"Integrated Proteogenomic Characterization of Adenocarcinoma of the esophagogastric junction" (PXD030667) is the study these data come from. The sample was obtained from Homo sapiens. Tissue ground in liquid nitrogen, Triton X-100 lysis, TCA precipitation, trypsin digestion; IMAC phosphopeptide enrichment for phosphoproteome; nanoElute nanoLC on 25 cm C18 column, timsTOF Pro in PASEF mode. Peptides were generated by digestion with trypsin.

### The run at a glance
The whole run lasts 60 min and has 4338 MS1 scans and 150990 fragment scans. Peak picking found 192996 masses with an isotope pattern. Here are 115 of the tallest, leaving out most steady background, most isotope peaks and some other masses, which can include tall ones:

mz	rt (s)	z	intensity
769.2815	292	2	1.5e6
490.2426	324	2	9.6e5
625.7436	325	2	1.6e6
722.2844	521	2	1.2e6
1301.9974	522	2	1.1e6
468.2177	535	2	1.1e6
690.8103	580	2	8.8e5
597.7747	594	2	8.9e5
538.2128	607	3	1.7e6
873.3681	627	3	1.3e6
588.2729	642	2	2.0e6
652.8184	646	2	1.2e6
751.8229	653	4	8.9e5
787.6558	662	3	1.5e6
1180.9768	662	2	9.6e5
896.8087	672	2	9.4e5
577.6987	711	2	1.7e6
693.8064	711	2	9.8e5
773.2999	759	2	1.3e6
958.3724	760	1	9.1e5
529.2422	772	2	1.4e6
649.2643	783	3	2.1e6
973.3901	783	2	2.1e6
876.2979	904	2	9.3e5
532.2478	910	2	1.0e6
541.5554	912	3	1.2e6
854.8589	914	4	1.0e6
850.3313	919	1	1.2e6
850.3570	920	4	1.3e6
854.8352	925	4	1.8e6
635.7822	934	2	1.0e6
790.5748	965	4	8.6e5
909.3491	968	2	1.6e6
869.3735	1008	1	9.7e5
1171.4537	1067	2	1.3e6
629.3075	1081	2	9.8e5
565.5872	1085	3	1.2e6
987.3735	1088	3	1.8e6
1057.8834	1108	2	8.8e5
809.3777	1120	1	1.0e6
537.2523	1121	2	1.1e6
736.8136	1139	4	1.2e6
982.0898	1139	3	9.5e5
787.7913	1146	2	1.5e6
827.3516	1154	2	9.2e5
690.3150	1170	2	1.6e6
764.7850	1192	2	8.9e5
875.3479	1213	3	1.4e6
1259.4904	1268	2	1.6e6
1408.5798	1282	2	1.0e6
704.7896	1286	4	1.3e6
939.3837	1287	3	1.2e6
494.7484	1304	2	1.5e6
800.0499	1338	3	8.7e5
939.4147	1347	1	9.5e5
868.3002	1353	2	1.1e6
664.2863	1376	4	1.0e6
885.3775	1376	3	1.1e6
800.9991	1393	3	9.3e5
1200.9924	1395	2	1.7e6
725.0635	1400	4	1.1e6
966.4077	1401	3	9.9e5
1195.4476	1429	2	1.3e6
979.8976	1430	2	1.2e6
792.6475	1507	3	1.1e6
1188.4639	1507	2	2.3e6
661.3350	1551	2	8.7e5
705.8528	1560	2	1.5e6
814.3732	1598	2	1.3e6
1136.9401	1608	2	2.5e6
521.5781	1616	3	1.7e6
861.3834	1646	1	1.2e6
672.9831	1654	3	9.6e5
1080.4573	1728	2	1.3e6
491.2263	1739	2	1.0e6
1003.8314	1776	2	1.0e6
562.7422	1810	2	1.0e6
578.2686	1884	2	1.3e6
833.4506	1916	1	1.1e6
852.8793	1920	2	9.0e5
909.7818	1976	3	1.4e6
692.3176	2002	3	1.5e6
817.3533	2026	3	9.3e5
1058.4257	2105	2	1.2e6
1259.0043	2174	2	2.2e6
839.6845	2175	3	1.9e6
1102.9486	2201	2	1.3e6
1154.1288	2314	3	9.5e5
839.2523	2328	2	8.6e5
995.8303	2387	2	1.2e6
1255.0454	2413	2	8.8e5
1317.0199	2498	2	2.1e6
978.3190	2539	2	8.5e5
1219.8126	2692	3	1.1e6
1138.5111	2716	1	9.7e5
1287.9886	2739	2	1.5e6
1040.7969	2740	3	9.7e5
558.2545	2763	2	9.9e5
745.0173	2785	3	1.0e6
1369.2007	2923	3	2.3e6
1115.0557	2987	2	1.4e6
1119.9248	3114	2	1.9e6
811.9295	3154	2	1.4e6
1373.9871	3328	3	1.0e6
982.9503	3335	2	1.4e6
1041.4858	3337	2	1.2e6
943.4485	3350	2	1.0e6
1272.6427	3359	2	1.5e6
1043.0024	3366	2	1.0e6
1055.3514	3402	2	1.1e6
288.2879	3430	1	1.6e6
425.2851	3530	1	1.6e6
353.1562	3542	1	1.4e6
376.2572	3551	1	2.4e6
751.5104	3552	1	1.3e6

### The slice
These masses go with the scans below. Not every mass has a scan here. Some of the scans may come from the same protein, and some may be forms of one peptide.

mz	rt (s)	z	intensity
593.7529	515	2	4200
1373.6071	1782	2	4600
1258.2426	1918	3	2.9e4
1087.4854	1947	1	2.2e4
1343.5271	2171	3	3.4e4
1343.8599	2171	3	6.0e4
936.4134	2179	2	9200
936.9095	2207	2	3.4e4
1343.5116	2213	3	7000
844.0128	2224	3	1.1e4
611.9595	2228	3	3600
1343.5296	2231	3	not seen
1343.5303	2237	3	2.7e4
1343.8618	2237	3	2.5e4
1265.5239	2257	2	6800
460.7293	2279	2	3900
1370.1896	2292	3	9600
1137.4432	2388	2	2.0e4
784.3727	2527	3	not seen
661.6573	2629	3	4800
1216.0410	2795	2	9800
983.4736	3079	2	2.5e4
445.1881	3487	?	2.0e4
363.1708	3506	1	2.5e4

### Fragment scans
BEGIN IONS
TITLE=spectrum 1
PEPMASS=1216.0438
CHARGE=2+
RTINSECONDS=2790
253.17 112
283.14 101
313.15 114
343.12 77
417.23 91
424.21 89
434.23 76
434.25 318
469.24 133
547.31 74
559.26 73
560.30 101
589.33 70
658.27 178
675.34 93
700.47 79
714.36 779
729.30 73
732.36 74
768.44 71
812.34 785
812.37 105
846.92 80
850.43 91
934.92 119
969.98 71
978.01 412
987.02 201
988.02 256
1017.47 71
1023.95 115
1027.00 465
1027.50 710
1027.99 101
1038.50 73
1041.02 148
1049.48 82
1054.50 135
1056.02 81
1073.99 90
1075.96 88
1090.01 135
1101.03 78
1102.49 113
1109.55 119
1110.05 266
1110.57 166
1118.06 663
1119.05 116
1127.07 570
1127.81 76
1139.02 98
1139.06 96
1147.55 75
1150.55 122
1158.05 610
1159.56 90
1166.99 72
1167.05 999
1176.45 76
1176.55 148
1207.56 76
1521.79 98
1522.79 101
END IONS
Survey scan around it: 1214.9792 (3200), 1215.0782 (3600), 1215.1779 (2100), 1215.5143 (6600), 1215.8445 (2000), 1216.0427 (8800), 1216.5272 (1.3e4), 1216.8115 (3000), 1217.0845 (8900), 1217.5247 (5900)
Match: GPGS(ph)PPRT(ph)PPAPGPPSFEEQLR
How sure: 55%
Explained peaks:
mz,ion
729.30,b7
812.34,b8-H3PO4
969.98,y17-NH3++
978.01,y18-H3PO4++
1027.00,y18++
1027.50,y18++ iso1
1090.01,y20-H3PO4++
1139.02,y20++
1159.56,y10
1167.05,p-H3PO4++
1521.79,y14
1522.79,y14 iso1

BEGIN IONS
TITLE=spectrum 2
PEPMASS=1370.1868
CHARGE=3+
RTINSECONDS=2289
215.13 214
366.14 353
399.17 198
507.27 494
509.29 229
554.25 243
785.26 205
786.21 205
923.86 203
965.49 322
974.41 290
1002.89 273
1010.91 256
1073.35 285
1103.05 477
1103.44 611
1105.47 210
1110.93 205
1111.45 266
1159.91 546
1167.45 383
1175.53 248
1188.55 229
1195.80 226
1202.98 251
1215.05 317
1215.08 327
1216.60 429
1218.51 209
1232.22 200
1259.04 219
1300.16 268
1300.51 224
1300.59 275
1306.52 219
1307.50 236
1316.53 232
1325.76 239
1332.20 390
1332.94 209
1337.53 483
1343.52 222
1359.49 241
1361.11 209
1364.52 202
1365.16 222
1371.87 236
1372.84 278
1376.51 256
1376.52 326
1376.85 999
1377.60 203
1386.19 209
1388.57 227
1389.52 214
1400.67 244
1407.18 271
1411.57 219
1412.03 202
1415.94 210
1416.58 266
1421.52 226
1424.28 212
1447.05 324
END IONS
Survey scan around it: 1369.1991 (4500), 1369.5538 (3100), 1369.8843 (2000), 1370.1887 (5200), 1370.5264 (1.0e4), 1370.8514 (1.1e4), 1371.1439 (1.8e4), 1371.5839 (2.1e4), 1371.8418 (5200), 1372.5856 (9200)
Match: TINNQHS(ph)VESQDNDQPDYDSVAS(ph)DEDT(ph)DLETTASK
How sure: 20%
Not ruled out: TINNQHS(ph)VESQDNDQPDYDS(ph)VAS(ph)DEDTDLETTASK (10%); TINNQHS(ph)VESQDNDQPDYDS(ph)VASDEDT(ph)DLETTASK (10%)
The site of the modification is ambiguous.
Explained peaks for the leading candidate:
mz,ion
507.27,y5
554.25,b5-NH3
974.41,b8
1103.44,b9
1110.93,y20-H3PO4++
1159.91,y20++
1300.51,b11-H2O
1337.53,p-H3PO4+++
1364.52,p-NH3+++

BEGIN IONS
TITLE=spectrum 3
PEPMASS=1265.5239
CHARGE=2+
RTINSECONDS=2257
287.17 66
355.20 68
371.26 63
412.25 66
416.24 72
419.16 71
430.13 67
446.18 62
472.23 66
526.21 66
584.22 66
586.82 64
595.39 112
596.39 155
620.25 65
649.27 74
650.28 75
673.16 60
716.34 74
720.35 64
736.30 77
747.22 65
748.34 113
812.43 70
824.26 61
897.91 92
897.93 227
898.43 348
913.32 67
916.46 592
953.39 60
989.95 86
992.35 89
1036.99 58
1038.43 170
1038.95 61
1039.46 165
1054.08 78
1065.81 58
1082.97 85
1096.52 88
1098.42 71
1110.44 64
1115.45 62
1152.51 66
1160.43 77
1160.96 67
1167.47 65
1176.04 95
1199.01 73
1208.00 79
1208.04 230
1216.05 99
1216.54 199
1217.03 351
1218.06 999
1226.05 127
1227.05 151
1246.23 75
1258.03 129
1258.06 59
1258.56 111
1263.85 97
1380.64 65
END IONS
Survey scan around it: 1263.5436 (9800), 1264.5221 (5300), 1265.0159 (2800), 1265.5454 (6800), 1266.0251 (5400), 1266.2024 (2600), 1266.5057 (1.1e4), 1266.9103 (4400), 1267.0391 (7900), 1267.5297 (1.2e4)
Match: LRSS(ph)EVC(cam)ADC(cam)SGPDPSWASVNR
How sure: 30%
Not ruled out: LRS(ph)SEVC(cam)ADC(cam)SGPDPSWASVNR (25%); LRSSEVC(cam)ADC(cam)S(ph)GPDPSWASVNR (5%)
The site of the modification is ambiguous.
Explained peaks for the leading candidate:
mz,ion
916.46,y8
1038.43,y19-H3PO4++
1098.42,b9
1216.54,p-H3PO4++

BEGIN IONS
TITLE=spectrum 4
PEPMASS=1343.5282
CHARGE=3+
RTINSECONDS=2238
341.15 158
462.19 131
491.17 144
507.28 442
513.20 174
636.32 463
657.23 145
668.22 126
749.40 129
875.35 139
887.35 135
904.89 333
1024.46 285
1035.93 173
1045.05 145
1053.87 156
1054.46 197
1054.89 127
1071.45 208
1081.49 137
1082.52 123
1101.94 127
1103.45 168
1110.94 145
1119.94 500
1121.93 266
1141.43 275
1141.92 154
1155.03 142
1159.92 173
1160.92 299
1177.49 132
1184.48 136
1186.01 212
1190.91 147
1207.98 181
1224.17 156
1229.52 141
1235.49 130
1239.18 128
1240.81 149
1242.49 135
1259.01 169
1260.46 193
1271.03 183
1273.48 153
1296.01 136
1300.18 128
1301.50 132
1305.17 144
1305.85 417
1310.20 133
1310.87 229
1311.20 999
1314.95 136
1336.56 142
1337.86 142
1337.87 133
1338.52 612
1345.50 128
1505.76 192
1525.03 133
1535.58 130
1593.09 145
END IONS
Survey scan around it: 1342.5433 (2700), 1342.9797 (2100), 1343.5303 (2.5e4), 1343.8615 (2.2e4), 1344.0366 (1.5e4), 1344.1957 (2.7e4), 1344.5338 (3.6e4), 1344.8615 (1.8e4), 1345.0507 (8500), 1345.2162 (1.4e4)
Match: TINNQHS(ph)VESQDNDQPDYDSVAS(ph)DEDTDLETTASK
How sure: 15%
Not ruled out: T(ph)INNQHSVESQDNDQPDYDSVAS(ph)DEDTDLETTASK (10%); TINNQHS(ph)VESQDNDQPDYDS(ph)VASDEDTDLETTASK (10%); T(ph)INNQHSVESQDNDQPDYDS(ph)VASDEDTDLETTASK (5%)
The site of the modification is ambiguous.
Explained peaks for the leading candidate:
mz,ion
491.17,PDYD internal
507.28,y5
636.32,y6
749.40,y7
875.35,b7
887.35,b15-NH3++
1103.45,b9
1110.94,y20-H2O++
1119.94,y20++
1184.48,b20++
1301.50,b11-NH3
1310.87,p-H3PO4+++
1311.20,p-H3PO4+++ iso1
1337.86,p-NH3+++

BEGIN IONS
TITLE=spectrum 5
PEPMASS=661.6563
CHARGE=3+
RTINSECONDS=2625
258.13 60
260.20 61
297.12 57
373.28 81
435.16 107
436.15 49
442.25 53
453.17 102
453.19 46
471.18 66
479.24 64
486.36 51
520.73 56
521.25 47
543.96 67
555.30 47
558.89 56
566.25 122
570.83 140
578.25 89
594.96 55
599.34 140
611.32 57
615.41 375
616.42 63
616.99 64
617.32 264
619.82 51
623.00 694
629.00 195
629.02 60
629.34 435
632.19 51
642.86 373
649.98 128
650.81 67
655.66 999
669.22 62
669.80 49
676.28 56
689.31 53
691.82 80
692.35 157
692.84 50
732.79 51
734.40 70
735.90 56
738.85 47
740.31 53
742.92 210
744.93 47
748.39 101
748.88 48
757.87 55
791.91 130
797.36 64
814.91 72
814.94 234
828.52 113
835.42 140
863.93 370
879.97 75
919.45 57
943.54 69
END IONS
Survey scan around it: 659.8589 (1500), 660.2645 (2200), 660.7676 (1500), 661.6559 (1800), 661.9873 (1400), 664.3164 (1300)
Match: QQGSSLSGS(ph)KDNVELILK
How sure: 98%
Explained peaks:
mz,ion
260.20,y2
297.12,b3-NH3
373.28,y3
471.18,b5-NH3
486.36,y4
520.73,b10++
570.83,y10-H3PO4++
599.34,y11-H3PO4++
611.32,y10-NH3++
615.41,y5
619.82,y10++
629.00,p-H3PO4+++
629.34,p-H3PO4+++ iso1
642.86,y12-H3PO4++
655.66,p-H2O+++
676.28,b13-NH3++
740.31,b14-H2O++
742.92,y14-H3PO4++
748.39,y13++
791.91,y14++
814.94,y16-H3PO4++
828.52,y7
835.42,y15++
863.93,y16++
919.45,y17-NH3++
943.54,y8

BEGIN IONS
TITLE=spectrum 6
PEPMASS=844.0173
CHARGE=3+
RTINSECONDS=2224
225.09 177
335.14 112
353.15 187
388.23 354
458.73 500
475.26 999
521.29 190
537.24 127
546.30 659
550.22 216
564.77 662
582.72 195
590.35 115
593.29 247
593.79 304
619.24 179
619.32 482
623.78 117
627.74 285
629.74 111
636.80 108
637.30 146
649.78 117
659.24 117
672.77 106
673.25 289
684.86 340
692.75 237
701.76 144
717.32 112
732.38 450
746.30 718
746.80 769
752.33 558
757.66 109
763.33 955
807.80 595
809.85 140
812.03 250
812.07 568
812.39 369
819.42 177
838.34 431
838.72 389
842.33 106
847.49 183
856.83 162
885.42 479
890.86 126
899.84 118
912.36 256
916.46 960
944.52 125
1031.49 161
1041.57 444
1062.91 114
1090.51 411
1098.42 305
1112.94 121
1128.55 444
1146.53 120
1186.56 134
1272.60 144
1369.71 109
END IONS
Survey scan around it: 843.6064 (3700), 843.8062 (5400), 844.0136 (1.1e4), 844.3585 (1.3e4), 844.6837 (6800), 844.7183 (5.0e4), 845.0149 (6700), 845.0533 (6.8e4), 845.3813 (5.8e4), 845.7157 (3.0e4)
Match: LRSS(ph)EVC(cam)ADC(cam)SGPDPSWASVNR
How sure: 55%
Not ruled out: LRS(ph)SEVC(cam)ADC(cam)SGPDPSWASVNR (40%)
The site of the modification is ambiguous.
Explained peaks for the leading candidate:
mz,ion
388.23,y3
458.73,y8++
475.26,y4
546.30,y5
564.77,y10++
593.29,y11++
593.79,y11++ iso1
629.74,b10++
636.80,y12++
673.25,b11++
692.75,b12-H2O++
701.76,b12++
732.38,y6
752.33,b6
807.80,b14++
809.85,y15++
819.42,y7
838.34,p-NH3+++
885.42,b8-H3PO4
899.84,b16++
912.36,b7
916.46,y8
1031.49,y9
1062.91,b19-H2O++
1098.42,b9
1112.94,b20-NH3++
1128.55,y10
1272.60,y12

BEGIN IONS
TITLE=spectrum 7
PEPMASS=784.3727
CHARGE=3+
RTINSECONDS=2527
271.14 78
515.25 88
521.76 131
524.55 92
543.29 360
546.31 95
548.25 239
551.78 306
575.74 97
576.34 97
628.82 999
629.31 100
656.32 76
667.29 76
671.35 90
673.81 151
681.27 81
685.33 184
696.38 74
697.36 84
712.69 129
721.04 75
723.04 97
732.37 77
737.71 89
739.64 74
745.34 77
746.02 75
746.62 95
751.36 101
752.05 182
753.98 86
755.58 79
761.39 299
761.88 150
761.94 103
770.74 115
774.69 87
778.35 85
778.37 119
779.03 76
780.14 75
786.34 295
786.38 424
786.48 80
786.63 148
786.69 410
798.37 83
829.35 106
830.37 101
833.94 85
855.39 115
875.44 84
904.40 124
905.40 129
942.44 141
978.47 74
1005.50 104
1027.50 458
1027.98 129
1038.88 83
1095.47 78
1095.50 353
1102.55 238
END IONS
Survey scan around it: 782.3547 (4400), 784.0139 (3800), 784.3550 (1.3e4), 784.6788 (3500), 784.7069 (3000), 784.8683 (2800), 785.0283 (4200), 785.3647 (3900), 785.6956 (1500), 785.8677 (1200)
Match: GPGSPPRT(ph)PPAPGPPSFEEQLR
How sure: 35%
Not ruled out: GPGS(ph)PPRTPPAPGPPSFEEQLR (25%)
The site of the modification is ambiguous.
Explained peaks for the leading candidate:
mz,ion
548.25,b11++
551.78,y9++
628.82,y11++
673.81,b14++
732.37,b8-H3PO4
761.39,y14++
778.37,p-H2O+++
978.47,y17++
1005.50,y8
1095.50,b11
1102.55,y9

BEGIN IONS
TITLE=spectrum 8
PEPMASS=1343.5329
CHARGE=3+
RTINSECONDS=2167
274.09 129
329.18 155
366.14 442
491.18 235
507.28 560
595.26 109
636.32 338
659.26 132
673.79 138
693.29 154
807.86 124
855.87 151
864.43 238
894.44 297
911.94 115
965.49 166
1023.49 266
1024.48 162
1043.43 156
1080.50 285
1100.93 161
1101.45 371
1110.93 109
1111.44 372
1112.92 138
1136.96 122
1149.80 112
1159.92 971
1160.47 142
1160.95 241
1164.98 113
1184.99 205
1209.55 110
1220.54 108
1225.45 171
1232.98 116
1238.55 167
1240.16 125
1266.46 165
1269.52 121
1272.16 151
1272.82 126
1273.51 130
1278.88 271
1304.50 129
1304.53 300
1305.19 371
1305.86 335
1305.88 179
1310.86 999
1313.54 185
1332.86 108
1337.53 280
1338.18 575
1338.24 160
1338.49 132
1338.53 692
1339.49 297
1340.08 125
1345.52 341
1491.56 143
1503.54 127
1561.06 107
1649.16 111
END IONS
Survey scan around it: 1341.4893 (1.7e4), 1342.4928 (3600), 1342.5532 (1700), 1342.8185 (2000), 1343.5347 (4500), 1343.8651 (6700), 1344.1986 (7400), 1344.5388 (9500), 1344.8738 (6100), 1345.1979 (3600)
Match: TINNQHSVESQDNDQPDYDS(ph)VAS(ph)DEDTDLETTASK
How sure: 80%
Not ruled out: TINNQHSVESQDNDQPDY(ph)DSVAS(ph)DEDTDLETTASK (5%)
The site of the modification is ambiguous.
Explained peaks for the leading candidate:
mz,ion
329.18,b3
491.18,PDYD internal
507.28,y5
636.32,y6
855.87,b15++
864.43,y8
894.44,b8
965.49,y9
1023.49,b9
1043.43,b18++
1080.50,y10
1110.93,y20-H3PO4++
1159.92,y20++
1184.99,b21-H3PO4++
1209.55,y11
1220.54,b11-H2O
1225.45,b21-NH3++
1238.55,b11
1269.52,b22++
1310.86,p-H3PO4+++
1337.53,p-H2O+++
1338.49,y23++
1491.56,y13
1503.54,y26++

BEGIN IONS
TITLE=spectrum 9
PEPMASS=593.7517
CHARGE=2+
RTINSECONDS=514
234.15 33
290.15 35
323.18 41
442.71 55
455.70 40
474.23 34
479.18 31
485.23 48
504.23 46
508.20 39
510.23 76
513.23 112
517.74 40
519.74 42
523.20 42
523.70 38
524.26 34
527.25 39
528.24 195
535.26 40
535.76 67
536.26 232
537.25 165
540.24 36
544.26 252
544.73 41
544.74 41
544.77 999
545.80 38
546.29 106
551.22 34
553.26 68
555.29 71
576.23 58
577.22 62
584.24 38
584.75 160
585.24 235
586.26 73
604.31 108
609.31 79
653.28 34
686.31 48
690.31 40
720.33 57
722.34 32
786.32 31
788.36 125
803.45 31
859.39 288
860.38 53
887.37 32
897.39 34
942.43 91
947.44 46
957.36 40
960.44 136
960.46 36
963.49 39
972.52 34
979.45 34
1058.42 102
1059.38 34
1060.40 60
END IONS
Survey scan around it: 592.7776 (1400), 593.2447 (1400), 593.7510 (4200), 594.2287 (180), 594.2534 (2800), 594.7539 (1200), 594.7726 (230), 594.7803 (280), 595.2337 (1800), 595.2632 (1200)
Match: KTAS(ph)DSNLDR
How sure: 85%
Explained peaks:
mz,ion
290.15,y2
479.18,y8++
485.23,b5-H3PO4
544.77,p-H3PO4++
584.75,p-H2O++
585.24,p-NH3++
604.31,y5
686.31,b7-H3PO4
788.36,y7-H3PO4
859.39,y8-H3PO4
957.36,y8
960.44,y9-H3PO4
1058.42,y9

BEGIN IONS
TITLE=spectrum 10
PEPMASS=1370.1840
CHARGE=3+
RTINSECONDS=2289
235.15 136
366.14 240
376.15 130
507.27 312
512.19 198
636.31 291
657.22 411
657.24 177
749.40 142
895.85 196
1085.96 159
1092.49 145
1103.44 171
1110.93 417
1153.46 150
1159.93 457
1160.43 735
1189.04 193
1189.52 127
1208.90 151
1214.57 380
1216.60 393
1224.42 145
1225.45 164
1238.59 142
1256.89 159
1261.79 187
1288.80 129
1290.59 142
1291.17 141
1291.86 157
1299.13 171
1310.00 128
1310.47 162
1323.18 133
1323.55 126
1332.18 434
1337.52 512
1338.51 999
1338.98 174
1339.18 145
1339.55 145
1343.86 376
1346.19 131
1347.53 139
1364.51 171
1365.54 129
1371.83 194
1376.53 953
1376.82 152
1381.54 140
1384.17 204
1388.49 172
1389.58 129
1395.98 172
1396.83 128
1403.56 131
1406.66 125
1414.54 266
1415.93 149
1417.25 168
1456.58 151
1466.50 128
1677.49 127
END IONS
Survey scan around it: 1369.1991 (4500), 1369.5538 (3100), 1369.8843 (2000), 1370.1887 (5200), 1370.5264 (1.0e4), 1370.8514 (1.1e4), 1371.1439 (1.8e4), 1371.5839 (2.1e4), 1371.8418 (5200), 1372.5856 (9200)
Match: TINNQHS(ph)VESQDNDQPDYDS(ph)VAS(ph)DEDTDLETTASK
How sure: 20%
Not ruled out: TINNQHS(ph)VESQDNDQPDYDSVAS(ph)DEDT(ph)DLETTASK (15%); T(ph)INNQHSVESQDNDQPDYDSVAS(ph)DEDT(ph)DLETTASK (10%); TINNQHS(ph)VESQDNDQPDYDS(ph)VASDEDT(ph)DLETTASK (10%)
The site of the modification is ambiguous.
Explained peaks for the leading candidate:
mz,ion
507.27,y5
636.31,y6
749.40,y7
895.85,b15++
1092.49,b10-H3PO4
1103.44,b9
1110.93,y20-H3PO4++
1159.93,y20++
1160.43,y20++ iso1
1224.42,b20++
1337.52,p-H3PO4+++
1338.51,y23++
1364.51,p-NH3+++
1395.98,y24++

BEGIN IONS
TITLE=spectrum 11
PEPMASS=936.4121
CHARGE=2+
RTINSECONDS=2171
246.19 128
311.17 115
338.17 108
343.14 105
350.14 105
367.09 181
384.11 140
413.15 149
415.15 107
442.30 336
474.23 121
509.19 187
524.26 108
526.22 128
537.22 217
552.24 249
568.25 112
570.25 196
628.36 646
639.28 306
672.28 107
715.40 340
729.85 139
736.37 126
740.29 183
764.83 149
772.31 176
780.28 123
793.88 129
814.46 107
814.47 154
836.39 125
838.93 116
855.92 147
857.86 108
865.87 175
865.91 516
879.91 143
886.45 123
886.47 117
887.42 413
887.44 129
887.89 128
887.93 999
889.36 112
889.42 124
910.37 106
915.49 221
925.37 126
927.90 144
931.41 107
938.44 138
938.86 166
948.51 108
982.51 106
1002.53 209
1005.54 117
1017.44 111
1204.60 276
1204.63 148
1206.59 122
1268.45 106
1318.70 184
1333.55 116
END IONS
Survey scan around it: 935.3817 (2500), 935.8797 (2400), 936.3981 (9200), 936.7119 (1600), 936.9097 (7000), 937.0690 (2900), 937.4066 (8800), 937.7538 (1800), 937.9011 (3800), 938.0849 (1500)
Match: T(ph)SNGDLSDSTVSADPVVK
How sure: 60%
Not ruled out: TS(ph)NGDLSDSTVSADPVVK (30%)
The site of the modification is ambiguous.
Explained peaks for the leading candidate:
mz,ion
442.30,y4
570.25,b6-H3PO4
628.36,y6
715.40,y7
736.37,y15-H2O++
772.31,b8-H3PO4
793.88,y16-NH3++
814.47,y8
887.42,p-H3PO4++
915.49,y9
927.90,p-NH3++
1002.53,y10
1204.60,y12

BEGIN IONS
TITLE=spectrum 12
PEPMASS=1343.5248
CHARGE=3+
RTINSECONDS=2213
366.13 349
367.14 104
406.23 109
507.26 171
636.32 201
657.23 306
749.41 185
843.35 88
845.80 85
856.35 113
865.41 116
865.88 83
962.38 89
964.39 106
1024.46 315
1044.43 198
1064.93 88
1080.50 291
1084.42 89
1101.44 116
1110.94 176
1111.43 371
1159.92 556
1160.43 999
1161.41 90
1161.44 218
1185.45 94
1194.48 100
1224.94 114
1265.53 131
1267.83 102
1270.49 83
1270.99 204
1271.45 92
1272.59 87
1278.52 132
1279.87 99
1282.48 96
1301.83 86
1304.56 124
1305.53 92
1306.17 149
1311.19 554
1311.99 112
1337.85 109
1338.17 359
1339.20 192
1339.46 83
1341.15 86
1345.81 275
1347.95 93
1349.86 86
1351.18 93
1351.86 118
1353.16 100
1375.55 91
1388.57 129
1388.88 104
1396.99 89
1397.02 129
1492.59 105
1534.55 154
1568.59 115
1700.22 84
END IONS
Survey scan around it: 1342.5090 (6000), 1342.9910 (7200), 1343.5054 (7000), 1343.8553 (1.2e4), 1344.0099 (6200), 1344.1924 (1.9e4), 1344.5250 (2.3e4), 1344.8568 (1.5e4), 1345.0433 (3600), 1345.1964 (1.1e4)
Match: TINNQHSVESQDNDQPDYDS(ph)VAS(ph)DEDTDLETTASK
How sure: 40%
Not ruled out: TINNQHSVESQDNDQPDY(ph)DSVAS(ph)DEDTDLETTASK (10%)
The site of the modification is ambiguous.
Explained peaks for the leading candidate:
mz,ion
406.23,y4
636.32,y6
749.41,y7
1080.50,y10
1110.94,y20-H3PO4++
1111.43,y20-H3PO4++ iso1
1159.92,y20++
1160.43,y20++ iso1
1337.85,p-NH3+++
1338.17,p-NH3+++ iso1
1568.59,y28-H3PO4++

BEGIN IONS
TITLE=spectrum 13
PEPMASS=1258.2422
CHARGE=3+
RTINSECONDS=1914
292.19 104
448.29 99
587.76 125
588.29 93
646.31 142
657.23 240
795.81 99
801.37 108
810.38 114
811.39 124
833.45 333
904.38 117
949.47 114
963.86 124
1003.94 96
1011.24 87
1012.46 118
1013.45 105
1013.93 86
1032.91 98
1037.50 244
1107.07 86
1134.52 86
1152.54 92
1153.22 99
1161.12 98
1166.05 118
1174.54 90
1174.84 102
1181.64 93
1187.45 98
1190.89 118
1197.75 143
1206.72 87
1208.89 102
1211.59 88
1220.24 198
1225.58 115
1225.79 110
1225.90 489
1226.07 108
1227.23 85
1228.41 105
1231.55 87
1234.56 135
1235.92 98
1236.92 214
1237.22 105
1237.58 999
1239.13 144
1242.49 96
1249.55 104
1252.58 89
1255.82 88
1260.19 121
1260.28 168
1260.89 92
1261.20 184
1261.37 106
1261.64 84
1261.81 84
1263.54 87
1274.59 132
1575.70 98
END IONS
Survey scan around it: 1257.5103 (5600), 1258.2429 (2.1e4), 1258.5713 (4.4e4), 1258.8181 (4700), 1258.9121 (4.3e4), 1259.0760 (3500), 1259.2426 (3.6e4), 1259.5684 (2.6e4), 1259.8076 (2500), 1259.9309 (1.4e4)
Match: no reliable match

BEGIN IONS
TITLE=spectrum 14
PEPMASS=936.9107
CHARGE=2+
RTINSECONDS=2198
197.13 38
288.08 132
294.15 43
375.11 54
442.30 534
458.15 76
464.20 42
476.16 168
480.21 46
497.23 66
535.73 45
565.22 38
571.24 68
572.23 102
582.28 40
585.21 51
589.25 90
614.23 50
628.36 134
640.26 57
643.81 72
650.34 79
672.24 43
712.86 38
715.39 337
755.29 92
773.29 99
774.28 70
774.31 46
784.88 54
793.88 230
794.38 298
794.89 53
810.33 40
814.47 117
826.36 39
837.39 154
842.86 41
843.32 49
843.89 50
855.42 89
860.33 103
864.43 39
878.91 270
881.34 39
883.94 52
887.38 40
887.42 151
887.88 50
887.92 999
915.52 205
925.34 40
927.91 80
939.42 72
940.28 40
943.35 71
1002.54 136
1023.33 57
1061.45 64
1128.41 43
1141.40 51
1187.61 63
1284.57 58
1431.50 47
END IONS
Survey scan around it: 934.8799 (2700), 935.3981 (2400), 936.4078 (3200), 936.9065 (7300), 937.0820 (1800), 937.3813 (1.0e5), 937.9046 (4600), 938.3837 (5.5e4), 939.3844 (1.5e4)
Match: TSN(deam)GDLS(ph)DSTVSADPVVK
How sure: 90%
Explained peaks:
mz,ion
197.13,PV internal
288.08,N(deam)GD internal
375.11,SN(deam)GD internal
442.30,y4
458.15,b5-H2O
476.16,b5
571.24,b6-H2O
589.25,b6
628.36,y6
650.34,y13-H3PO4++
715.39,y7
773.29,b8-H3PO4
793.88,y16-H3PO4++
794.38,y16-H3PO4++ iso1
814.47,y8
837.39,y17-H3PO4++
842.86,y16++
860.33,b9-H3PO4
887.92,p-H3PO4++
915.52,y9
927.91,p-H2O++
940.28,b9-H2O
1002.54,y10
1141.40,b11-NH3
1284.57,y12
1431.50,b14

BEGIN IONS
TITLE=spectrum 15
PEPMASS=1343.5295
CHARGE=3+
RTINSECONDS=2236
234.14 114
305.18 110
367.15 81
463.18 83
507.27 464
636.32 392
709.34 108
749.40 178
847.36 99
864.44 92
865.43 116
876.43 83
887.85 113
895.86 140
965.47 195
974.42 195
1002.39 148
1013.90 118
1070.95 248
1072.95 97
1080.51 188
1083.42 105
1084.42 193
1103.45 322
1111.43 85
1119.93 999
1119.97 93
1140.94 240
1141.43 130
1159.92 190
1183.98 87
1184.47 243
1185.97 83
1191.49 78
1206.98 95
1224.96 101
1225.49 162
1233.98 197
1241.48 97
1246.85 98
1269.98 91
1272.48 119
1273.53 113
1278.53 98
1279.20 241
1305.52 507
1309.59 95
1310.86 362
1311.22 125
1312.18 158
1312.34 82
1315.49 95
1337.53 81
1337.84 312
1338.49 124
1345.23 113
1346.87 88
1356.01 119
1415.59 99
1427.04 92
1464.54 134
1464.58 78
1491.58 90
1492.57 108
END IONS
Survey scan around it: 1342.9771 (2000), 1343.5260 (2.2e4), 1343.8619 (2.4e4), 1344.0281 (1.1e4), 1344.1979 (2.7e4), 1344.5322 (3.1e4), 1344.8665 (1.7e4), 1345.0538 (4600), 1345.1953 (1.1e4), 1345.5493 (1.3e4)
Match: T(ph)INNQHSVESQDNDQPDYDSVAS(ph)DEDTDLETTASK
How sure: 50%
Not ruled out: TINNQHS(ph)VESQDNDQPDYDSVAS(ph)DEDTDLETTASK (40%)
The site of the modification is ambiguous.
Explained peaks for the leading candidate:
mz,ion
305.18,y3
507.27,y5
636.32,y6
749.40,y7
864.44,y8
876.43,b8-H3PO4
895.86,b15++
965.47,y9
974.42,b8
1013.90,y18++
1070.95,y20-H3PO4++
1080.51,y10
1083.42,b18++
1103.45,b9
1111.43,y20-NH3++
1119.93,y20++
1140.94,b19++
1183.98,y21++
1184.47,b20++
1224.96,b21-H2O++
1225.49,b21-NH3++
1233.98,b21++
1241.48,y22++
1310.86,p-H3PO4+++
1337.53,p-H2O+++
1337.84,p-NH3+++
1356.01,y24++
1491.58,y13
1492.57,y13 iso1

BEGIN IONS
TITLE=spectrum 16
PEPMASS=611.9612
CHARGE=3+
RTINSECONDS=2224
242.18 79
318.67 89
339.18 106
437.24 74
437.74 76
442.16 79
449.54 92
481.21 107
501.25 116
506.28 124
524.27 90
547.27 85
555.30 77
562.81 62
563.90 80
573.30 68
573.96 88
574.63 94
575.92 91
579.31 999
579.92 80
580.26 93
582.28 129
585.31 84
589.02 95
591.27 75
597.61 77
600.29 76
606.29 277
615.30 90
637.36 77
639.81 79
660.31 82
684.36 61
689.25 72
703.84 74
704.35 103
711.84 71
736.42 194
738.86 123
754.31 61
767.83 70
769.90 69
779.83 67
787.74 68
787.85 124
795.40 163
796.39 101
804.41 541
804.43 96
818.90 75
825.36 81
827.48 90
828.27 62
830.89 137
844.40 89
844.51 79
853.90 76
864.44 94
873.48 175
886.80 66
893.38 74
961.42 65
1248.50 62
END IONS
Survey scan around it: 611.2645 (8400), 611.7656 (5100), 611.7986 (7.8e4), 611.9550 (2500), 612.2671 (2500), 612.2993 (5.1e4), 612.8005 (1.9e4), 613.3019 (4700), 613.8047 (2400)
Match: KS(ph)ENTAIHHYLEALK
How sure: 80%
Not ruled out: KSENT(ph)AIHHYLEALK (20%)
The site of the modification is ambiguous.
Explained peaks for the leading candidate:
mz,ion
437.24,y7++
437.74,y7++ iso1
481.21,b8++
579.31,p-H3PO4+++
582.28,b10-H3PO4++
606.29,p-NH3+++
736.42,y6
738.86,b13-H3PO4++
769.90,y13++
787.85,b13++
795.40,b14-H3PO4++
804.41,y14-H3PO4++
844.40,b14++
873.48,y7
961.42,b8

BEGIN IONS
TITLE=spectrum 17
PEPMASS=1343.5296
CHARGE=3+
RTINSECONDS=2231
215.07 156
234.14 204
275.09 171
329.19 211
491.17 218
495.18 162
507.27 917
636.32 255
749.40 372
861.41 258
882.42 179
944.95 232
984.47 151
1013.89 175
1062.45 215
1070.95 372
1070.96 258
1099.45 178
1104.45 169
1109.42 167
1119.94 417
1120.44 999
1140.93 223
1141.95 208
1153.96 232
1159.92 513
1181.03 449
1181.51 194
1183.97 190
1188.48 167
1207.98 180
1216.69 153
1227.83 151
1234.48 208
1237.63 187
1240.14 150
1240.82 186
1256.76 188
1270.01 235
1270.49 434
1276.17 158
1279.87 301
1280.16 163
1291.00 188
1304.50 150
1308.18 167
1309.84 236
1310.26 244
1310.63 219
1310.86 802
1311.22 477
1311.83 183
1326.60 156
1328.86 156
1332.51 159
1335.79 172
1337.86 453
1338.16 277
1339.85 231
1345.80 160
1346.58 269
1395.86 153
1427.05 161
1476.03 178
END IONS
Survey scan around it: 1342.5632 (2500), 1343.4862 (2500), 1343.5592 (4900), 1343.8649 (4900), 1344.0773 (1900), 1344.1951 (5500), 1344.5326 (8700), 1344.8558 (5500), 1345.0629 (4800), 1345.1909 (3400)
Match: TINNQHS(ph)VESQDNDQPDYDSVAS(ph)DEDTDLETTASK
How sure: 15%
Not ruled out: T(ph)INNQHSVESQDNDQPDYDSVAS(ph)DEDTDLETTASK (15%); TINNQHS(ph)VESQDNDQPDYDS(ph)VASDEDTDLETTASK (5%); T(ph)INNQHSVESQDNDQPDYDS(ph)VASDEDTDLETTASK (5%)
The site of the modification is ambiguous.
Explained peaks for the leading candidate:
mz,ion
234.14,y2
507.27,y5
636.32,y6
749.40,y7
1013.89,y18++
1070.96,y20-H3PO4++
1119.94,y20++
1120.44,y20++ iso1
1140.93,b19++
1183.97,y21++
1309.84,y34+++
1310.86,p-H3PO4+++
1337.86,p-NH3+++

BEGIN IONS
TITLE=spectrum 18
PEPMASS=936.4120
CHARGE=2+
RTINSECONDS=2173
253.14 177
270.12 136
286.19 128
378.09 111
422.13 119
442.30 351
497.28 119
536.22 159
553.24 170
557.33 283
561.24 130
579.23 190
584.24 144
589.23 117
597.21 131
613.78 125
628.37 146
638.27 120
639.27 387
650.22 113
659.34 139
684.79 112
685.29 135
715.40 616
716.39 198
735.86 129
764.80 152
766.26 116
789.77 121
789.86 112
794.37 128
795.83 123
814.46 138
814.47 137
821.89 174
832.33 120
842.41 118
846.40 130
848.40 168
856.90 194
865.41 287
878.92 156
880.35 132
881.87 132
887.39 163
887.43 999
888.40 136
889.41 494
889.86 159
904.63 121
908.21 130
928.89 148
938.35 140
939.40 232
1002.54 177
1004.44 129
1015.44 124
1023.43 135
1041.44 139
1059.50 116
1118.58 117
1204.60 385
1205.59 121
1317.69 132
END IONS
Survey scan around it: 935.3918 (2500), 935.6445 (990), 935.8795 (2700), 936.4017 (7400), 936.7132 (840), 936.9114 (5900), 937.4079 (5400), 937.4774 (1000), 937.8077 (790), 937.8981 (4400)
Against scan 14, this peptide measures about 1.00 Da lighter. Recurring here: scan 14's y4, y6, y7, y8 and y10.
Match: TS(ph)NGDLSDSTVSADPVVK
How sure: 65%
Not ruled out: T(ph)SNGDLSDSTVSADPVVK (25%)
The site of the modification is ambiguous.
Explained peaks for the leading candidate:
mz,ion
442.30,y4
557.33,y5
628.37,y6
650.22,b6-H2O
659.34,y13++
715.40,y7
814.47,y8
887.43,p-H3PO4++
1002.54,y10
1204.60,y12
1317.69,y13

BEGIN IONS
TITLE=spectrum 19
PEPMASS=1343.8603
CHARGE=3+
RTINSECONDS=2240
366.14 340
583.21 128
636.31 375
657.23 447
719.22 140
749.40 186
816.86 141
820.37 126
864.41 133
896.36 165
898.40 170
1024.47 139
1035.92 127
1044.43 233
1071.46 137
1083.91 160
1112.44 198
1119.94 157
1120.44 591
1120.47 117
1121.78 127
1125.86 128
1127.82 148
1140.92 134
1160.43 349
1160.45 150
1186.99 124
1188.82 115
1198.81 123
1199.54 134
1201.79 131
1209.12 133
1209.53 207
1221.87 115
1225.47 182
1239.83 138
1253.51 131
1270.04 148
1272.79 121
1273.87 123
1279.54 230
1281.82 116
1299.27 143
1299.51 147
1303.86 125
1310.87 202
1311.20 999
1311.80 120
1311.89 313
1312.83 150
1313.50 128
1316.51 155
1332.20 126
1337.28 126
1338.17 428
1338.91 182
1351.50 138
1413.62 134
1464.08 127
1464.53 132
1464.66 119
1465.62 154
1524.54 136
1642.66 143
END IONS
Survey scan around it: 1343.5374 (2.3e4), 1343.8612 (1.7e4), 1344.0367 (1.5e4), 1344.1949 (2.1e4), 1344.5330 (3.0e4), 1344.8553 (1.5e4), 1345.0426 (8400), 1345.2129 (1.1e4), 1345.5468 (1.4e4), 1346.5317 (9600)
Match: TINNQHS(ph)VESQDNDQPDYDSVAS(ph)DEDTDLETTASK via the M+1 peak
How sure: 10%
Not ruled out: TINNQHS(ph)VESQDNDQPDYDS(ph)VASDEDTDLETTASK via the M+1 peak (10%); T(ph)INNQHSVESQDNDQPDYDSVAS(ph)DEDTDLETTASK via the M+1 peak (5%)
The site of the modification is ambiguous.
Explained peaks for the leading candidate:
mz,ion
636.31,y6
749.40,y7
864.41,y8
1119.94,y20++
1120.44,y20++ iso1
1140.92,b19++
1209.53,y11
1225.47,b21-NH3++
1310.87,p-H3PO4+++
1311.20,p-H3PO4+++ iso1
1464.66,y14-H3PO4

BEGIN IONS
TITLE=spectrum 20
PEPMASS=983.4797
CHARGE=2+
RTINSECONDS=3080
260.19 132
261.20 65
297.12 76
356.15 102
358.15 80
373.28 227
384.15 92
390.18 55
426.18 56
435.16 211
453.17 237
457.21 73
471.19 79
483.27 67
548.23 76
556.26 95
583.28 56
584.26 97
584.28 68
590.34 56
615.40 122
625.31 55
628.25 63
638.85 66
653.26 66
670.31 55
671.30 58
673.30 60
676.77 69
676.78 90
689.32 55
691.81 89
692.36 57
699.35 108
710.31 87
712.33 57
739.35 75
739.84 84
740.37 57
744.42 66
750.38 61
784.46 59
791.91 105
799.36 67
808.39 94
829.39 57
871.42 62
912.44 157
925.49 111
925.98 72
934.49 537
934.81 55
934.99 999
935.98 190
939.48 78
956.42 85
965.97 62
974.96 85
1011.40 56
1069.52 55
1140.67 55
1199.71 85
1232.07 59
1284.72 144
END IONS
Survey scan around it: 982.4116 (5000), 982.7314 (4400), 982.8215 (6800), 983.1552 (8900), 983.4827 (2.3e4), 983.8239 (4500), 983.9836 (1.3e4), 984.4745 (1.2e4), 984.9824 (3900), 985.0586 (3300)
Against scan 5, the neutral mass is about 17.00 Da lighter. Recurring here: that scan's y3, y5 and y14++.
Match: (pyro)-QQGSSLSGS(ph)KDNVELILK
How sure: 80%
Not ruled out: (pyro)-QQGSSLS(ph)GSKDNVELILK (15%)
The site of the modification is ambiguous.
Explained peaks for the leading candidate:
mz,ion
260.19,y2
297.12,b3
373.28,y3
384.15,b4
453.17,b5-H2O
471.19,b5
584.26,b6
615.40,y5
671.30,b7
691.81,b14-H3PO4++
710.31,b8-H2O
791.91,y14++
934.49,p-H3PO4++
934.99,p-H3PO4++ iso1
974.96,p-NH3++
1140.67,y10-H3PO4
1284.72,y12-H3PO4

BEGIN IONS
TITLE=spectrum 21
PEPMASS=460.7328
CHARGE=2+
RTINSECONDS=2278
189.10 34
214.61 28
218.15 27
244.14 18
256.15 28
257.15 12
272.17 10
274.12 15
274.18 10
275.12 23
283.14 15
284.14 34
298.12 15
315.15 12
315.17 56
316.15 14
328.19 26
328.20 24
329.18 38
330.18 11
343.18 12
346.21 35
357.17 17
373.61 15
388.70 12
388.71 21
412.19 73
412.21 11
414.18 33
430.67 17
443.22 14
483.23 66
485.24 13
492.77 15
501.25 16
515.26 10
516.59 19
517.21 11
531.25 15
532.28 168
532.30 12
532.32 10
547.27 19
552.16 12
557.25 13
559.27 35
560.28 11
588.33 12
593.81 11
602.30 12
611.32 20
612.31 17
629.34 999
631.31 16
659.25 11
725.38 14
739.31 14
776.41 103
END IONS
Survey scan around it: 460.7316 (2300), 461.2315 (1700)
Match: GSFPWQAK
How sure: 95%
Explained peaks:
mz,ion
218.15,y2
274.12,b3-H2O
284.14,PW internal
315.15,WQ internal
315.17,y5++
328.20,y3-H2O
329.18,y3-NH3
346.21,y3
388.71,y6++
412.19,PWQ internal
483.23,PWQA internal
515.26,y4-NH3
532.28,y4
557.25,b5-H2O
559.27,FPWQ internal
612.31,y5-NH3
629.34,y5
776.41,y6

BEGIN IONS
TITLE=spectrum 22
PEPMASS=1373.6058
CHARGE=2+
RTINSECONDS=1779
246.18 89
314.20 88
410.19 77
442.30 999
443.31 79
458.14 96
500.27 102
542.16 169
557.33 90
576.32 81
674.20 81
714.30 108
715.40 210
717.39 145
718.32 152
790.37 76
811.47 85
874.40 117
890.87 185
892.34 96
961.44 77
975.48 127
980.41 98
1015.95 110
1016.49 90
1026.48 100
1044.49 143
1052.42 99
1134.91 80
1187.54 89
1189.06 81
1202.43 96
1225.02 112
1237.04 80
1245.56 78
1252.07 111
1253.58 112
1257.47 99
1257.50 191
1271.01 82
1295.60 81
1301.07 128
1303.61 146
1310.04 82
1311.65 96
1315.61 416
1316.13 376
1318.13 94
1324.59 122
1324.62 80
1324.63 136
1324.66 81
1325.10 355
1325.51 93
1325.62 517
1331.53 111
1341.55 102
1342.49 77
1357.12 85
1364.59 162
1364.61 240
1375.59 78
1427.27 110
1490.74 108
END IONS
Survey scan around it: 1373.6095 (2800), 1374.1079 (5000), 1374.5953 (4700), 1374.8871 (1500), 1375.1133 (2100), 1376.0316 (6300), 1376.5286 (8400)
Match: EKEEETKTS(ph)N(deam)GDLSDSTVSADPVVK
How sure: 40%
Not ruled out: EKEEETKTS(ph)NGDLSDSTVSADPVVK via the M+1 peak (5%)
A deamidated peptide is hard to tell from a heavier isotope of the unmodified one.
Explained peaks for the leading candidate:
mz,ion
246.18,y2
442.30,y4
557.33,y5
715.40,y7
874.40,b7
975.48,b8
1044.49,b9-H3PO4
1257.50,b10
1324.62,p-H3PO4++
1364.61,p-H2O++

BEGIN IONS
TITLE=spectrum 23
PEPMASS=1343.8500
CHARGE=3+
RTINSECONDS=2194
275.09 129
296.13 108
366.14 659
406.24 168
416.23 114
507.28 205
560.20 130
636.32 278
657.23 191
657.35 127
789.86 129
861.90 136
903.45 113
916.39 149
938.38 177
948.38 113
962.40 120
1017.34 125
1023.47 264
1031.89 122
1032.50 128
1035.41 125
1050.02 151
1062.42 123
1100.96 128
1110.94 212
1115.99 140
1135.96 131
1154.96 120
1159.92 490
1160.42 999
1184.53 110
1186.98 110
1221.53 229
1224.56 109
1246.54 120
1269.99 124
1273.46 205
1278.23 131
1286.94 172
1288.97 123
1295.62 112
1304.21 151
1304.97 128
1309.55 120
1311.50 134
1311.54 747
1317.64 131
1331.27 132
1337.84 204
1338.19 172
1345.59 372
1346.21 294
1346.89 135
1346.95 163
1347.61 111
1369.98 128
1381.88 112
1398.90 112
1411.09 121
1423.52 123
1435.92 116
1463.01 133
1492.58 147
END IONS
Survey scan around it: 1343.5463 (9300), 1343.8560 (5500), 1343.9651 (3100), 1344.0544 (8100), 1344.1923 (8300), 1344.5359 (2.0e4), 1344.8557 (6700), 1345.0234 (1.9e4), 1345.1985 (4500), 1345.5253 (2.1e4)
Match: TINNQHSVESQDN(deam)DQPDYDS(ph)VASDEDT(ph)DLETTASK
How sure: 25%
Not ruled out: TINNQHSVESQDNDQPDYDSVAS(ph)DEDT(ph)DLETTASK via the M+1 peak (15%); TINNQHSVESQDNDQ(deam)PDYDS(ph)VASDEDT(ph)DLETTASK (10%); TINNQHSVESQ(deam)DNDQPDYDS(ph)VASDEDT(ph)DLETTASK (5%)
Explained peaks for the leading candidate:
mz,ion
507.28,y5
636.32,y6
962.40,b17++
1023.47,b9
1035.41,b18-NH3++
1110.94,y20-H3PO4++
1135.96,b20-H3PO4++
1159.92,y20++
1160.42,y20++ iso1
1269.99,b22++
1337.84,p-H2O+++

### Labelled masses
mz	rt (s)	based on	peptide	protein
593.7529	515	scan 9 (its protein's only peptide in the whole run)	KTAS(ph)DSNLDR	CCDC28A (rests on one peptide)
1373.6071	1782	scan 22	EKEEETKTS(ph)N(deam)GDLSDSTVSADPVVK (only a guess)	WASHC4, if the peptide is right
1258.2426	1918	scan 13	unknown	-
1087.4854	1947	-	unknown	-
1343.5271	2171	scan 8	TINNQHSVESQDNDQPDYDS(ph)VAS(ph)DEDTDLETTASK (site uncertain)	GIT2
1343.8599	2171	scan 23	TINNQHSVESQDN(deam)DQPDYDS(ph)VASDEDT(ph)DLETTASK (only a guess)	GIT2, if the peptide is right
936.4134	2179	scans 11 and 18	TS(ph)NGDLSDSTVSADPVVK (site uncertain)	WASHC4
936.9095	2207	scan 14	TSN(deam)GDLS(ph)DSTVSADPVVK	WASHC4
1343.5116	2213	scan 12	TINNQHSVESQDNDQPDYDS(ph)VAS(ph)DEDTDLETTASK (only a guess)	GIT2, if the peptide is right
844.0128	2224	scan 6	LRSS(ph)EVC(cam)ADC(cam)SGPDPSWASVNR (site uncertain)	GIT2
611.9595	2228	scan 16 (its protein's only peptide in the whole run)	KS(ph)ENTAIHHYLEALK (site uncertain)	IFIT5 (rests on one peptide)
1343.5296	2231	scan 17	TINNQHS(ph)VESQDNDQPDYDSVAS(ph)DEDTDLETTASK (only a guess)	GIT2, if the peptide is right
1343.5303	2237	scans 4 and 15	T(ph)INNQHSVESQDNDQPDYDSVAS(ph)DEDTDLETTASK (site uncertain)	GIT2
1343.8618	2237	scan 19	TINNQHS(ph)VESQDNDQPDYDSVAS(ph)DEDTDLETTASK via the M+1 peak (only a guess)	GIT2, if the peptide is right
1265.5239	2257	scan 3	LRSS(ph)EVC(cam)ADC(cam)SGPDPSWASVNR (only a guess)	GIT2, if the peptide is right
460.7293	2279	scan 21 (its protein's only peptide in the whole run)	GSFPWQAK	HP (or a close relative) (rests on one peptide)
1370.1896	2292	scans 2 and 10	TINNQHS(ph)VESQDNDQPDYDSVAS(ph)DEDT(ph)DLETTASK (only a guess)	GIT2, if the peptide is right
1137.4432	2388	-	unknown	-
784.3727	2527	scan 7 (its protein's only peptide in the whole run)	GPGSPPRT(ph)PPAPGPPSFEEQLR (only a guess)	ANKRD13D, if the peptide is right (rests on one peptide)
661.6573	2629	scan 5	QQGSSLSGS(ph)KDNVELILK	GIT2
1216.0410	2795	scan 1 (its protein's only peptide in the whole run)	GPGS(ph)PPRT(ph)PPAPGPPSFEEQLR (uncertain)	ANKRD13D, if the peptide is right (rests on one peptide)
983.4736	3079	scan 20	(pyro)-QQGSSLSGS(ph)KDNVELILK (site uncertain)	GIT2
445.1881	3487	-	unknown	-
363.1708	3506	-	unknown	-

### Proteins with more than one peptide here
- Scans 5, 6, 8, 15 and 20: 3 peptides of ARF GTPase-activating protein GIT2 (GIT2, Q14161). These scans cover residues 5-26 and 357-409 of its 759 residues. Scans 2, 3, 4, 10, 12, 17, 19 and 23 may belong here too.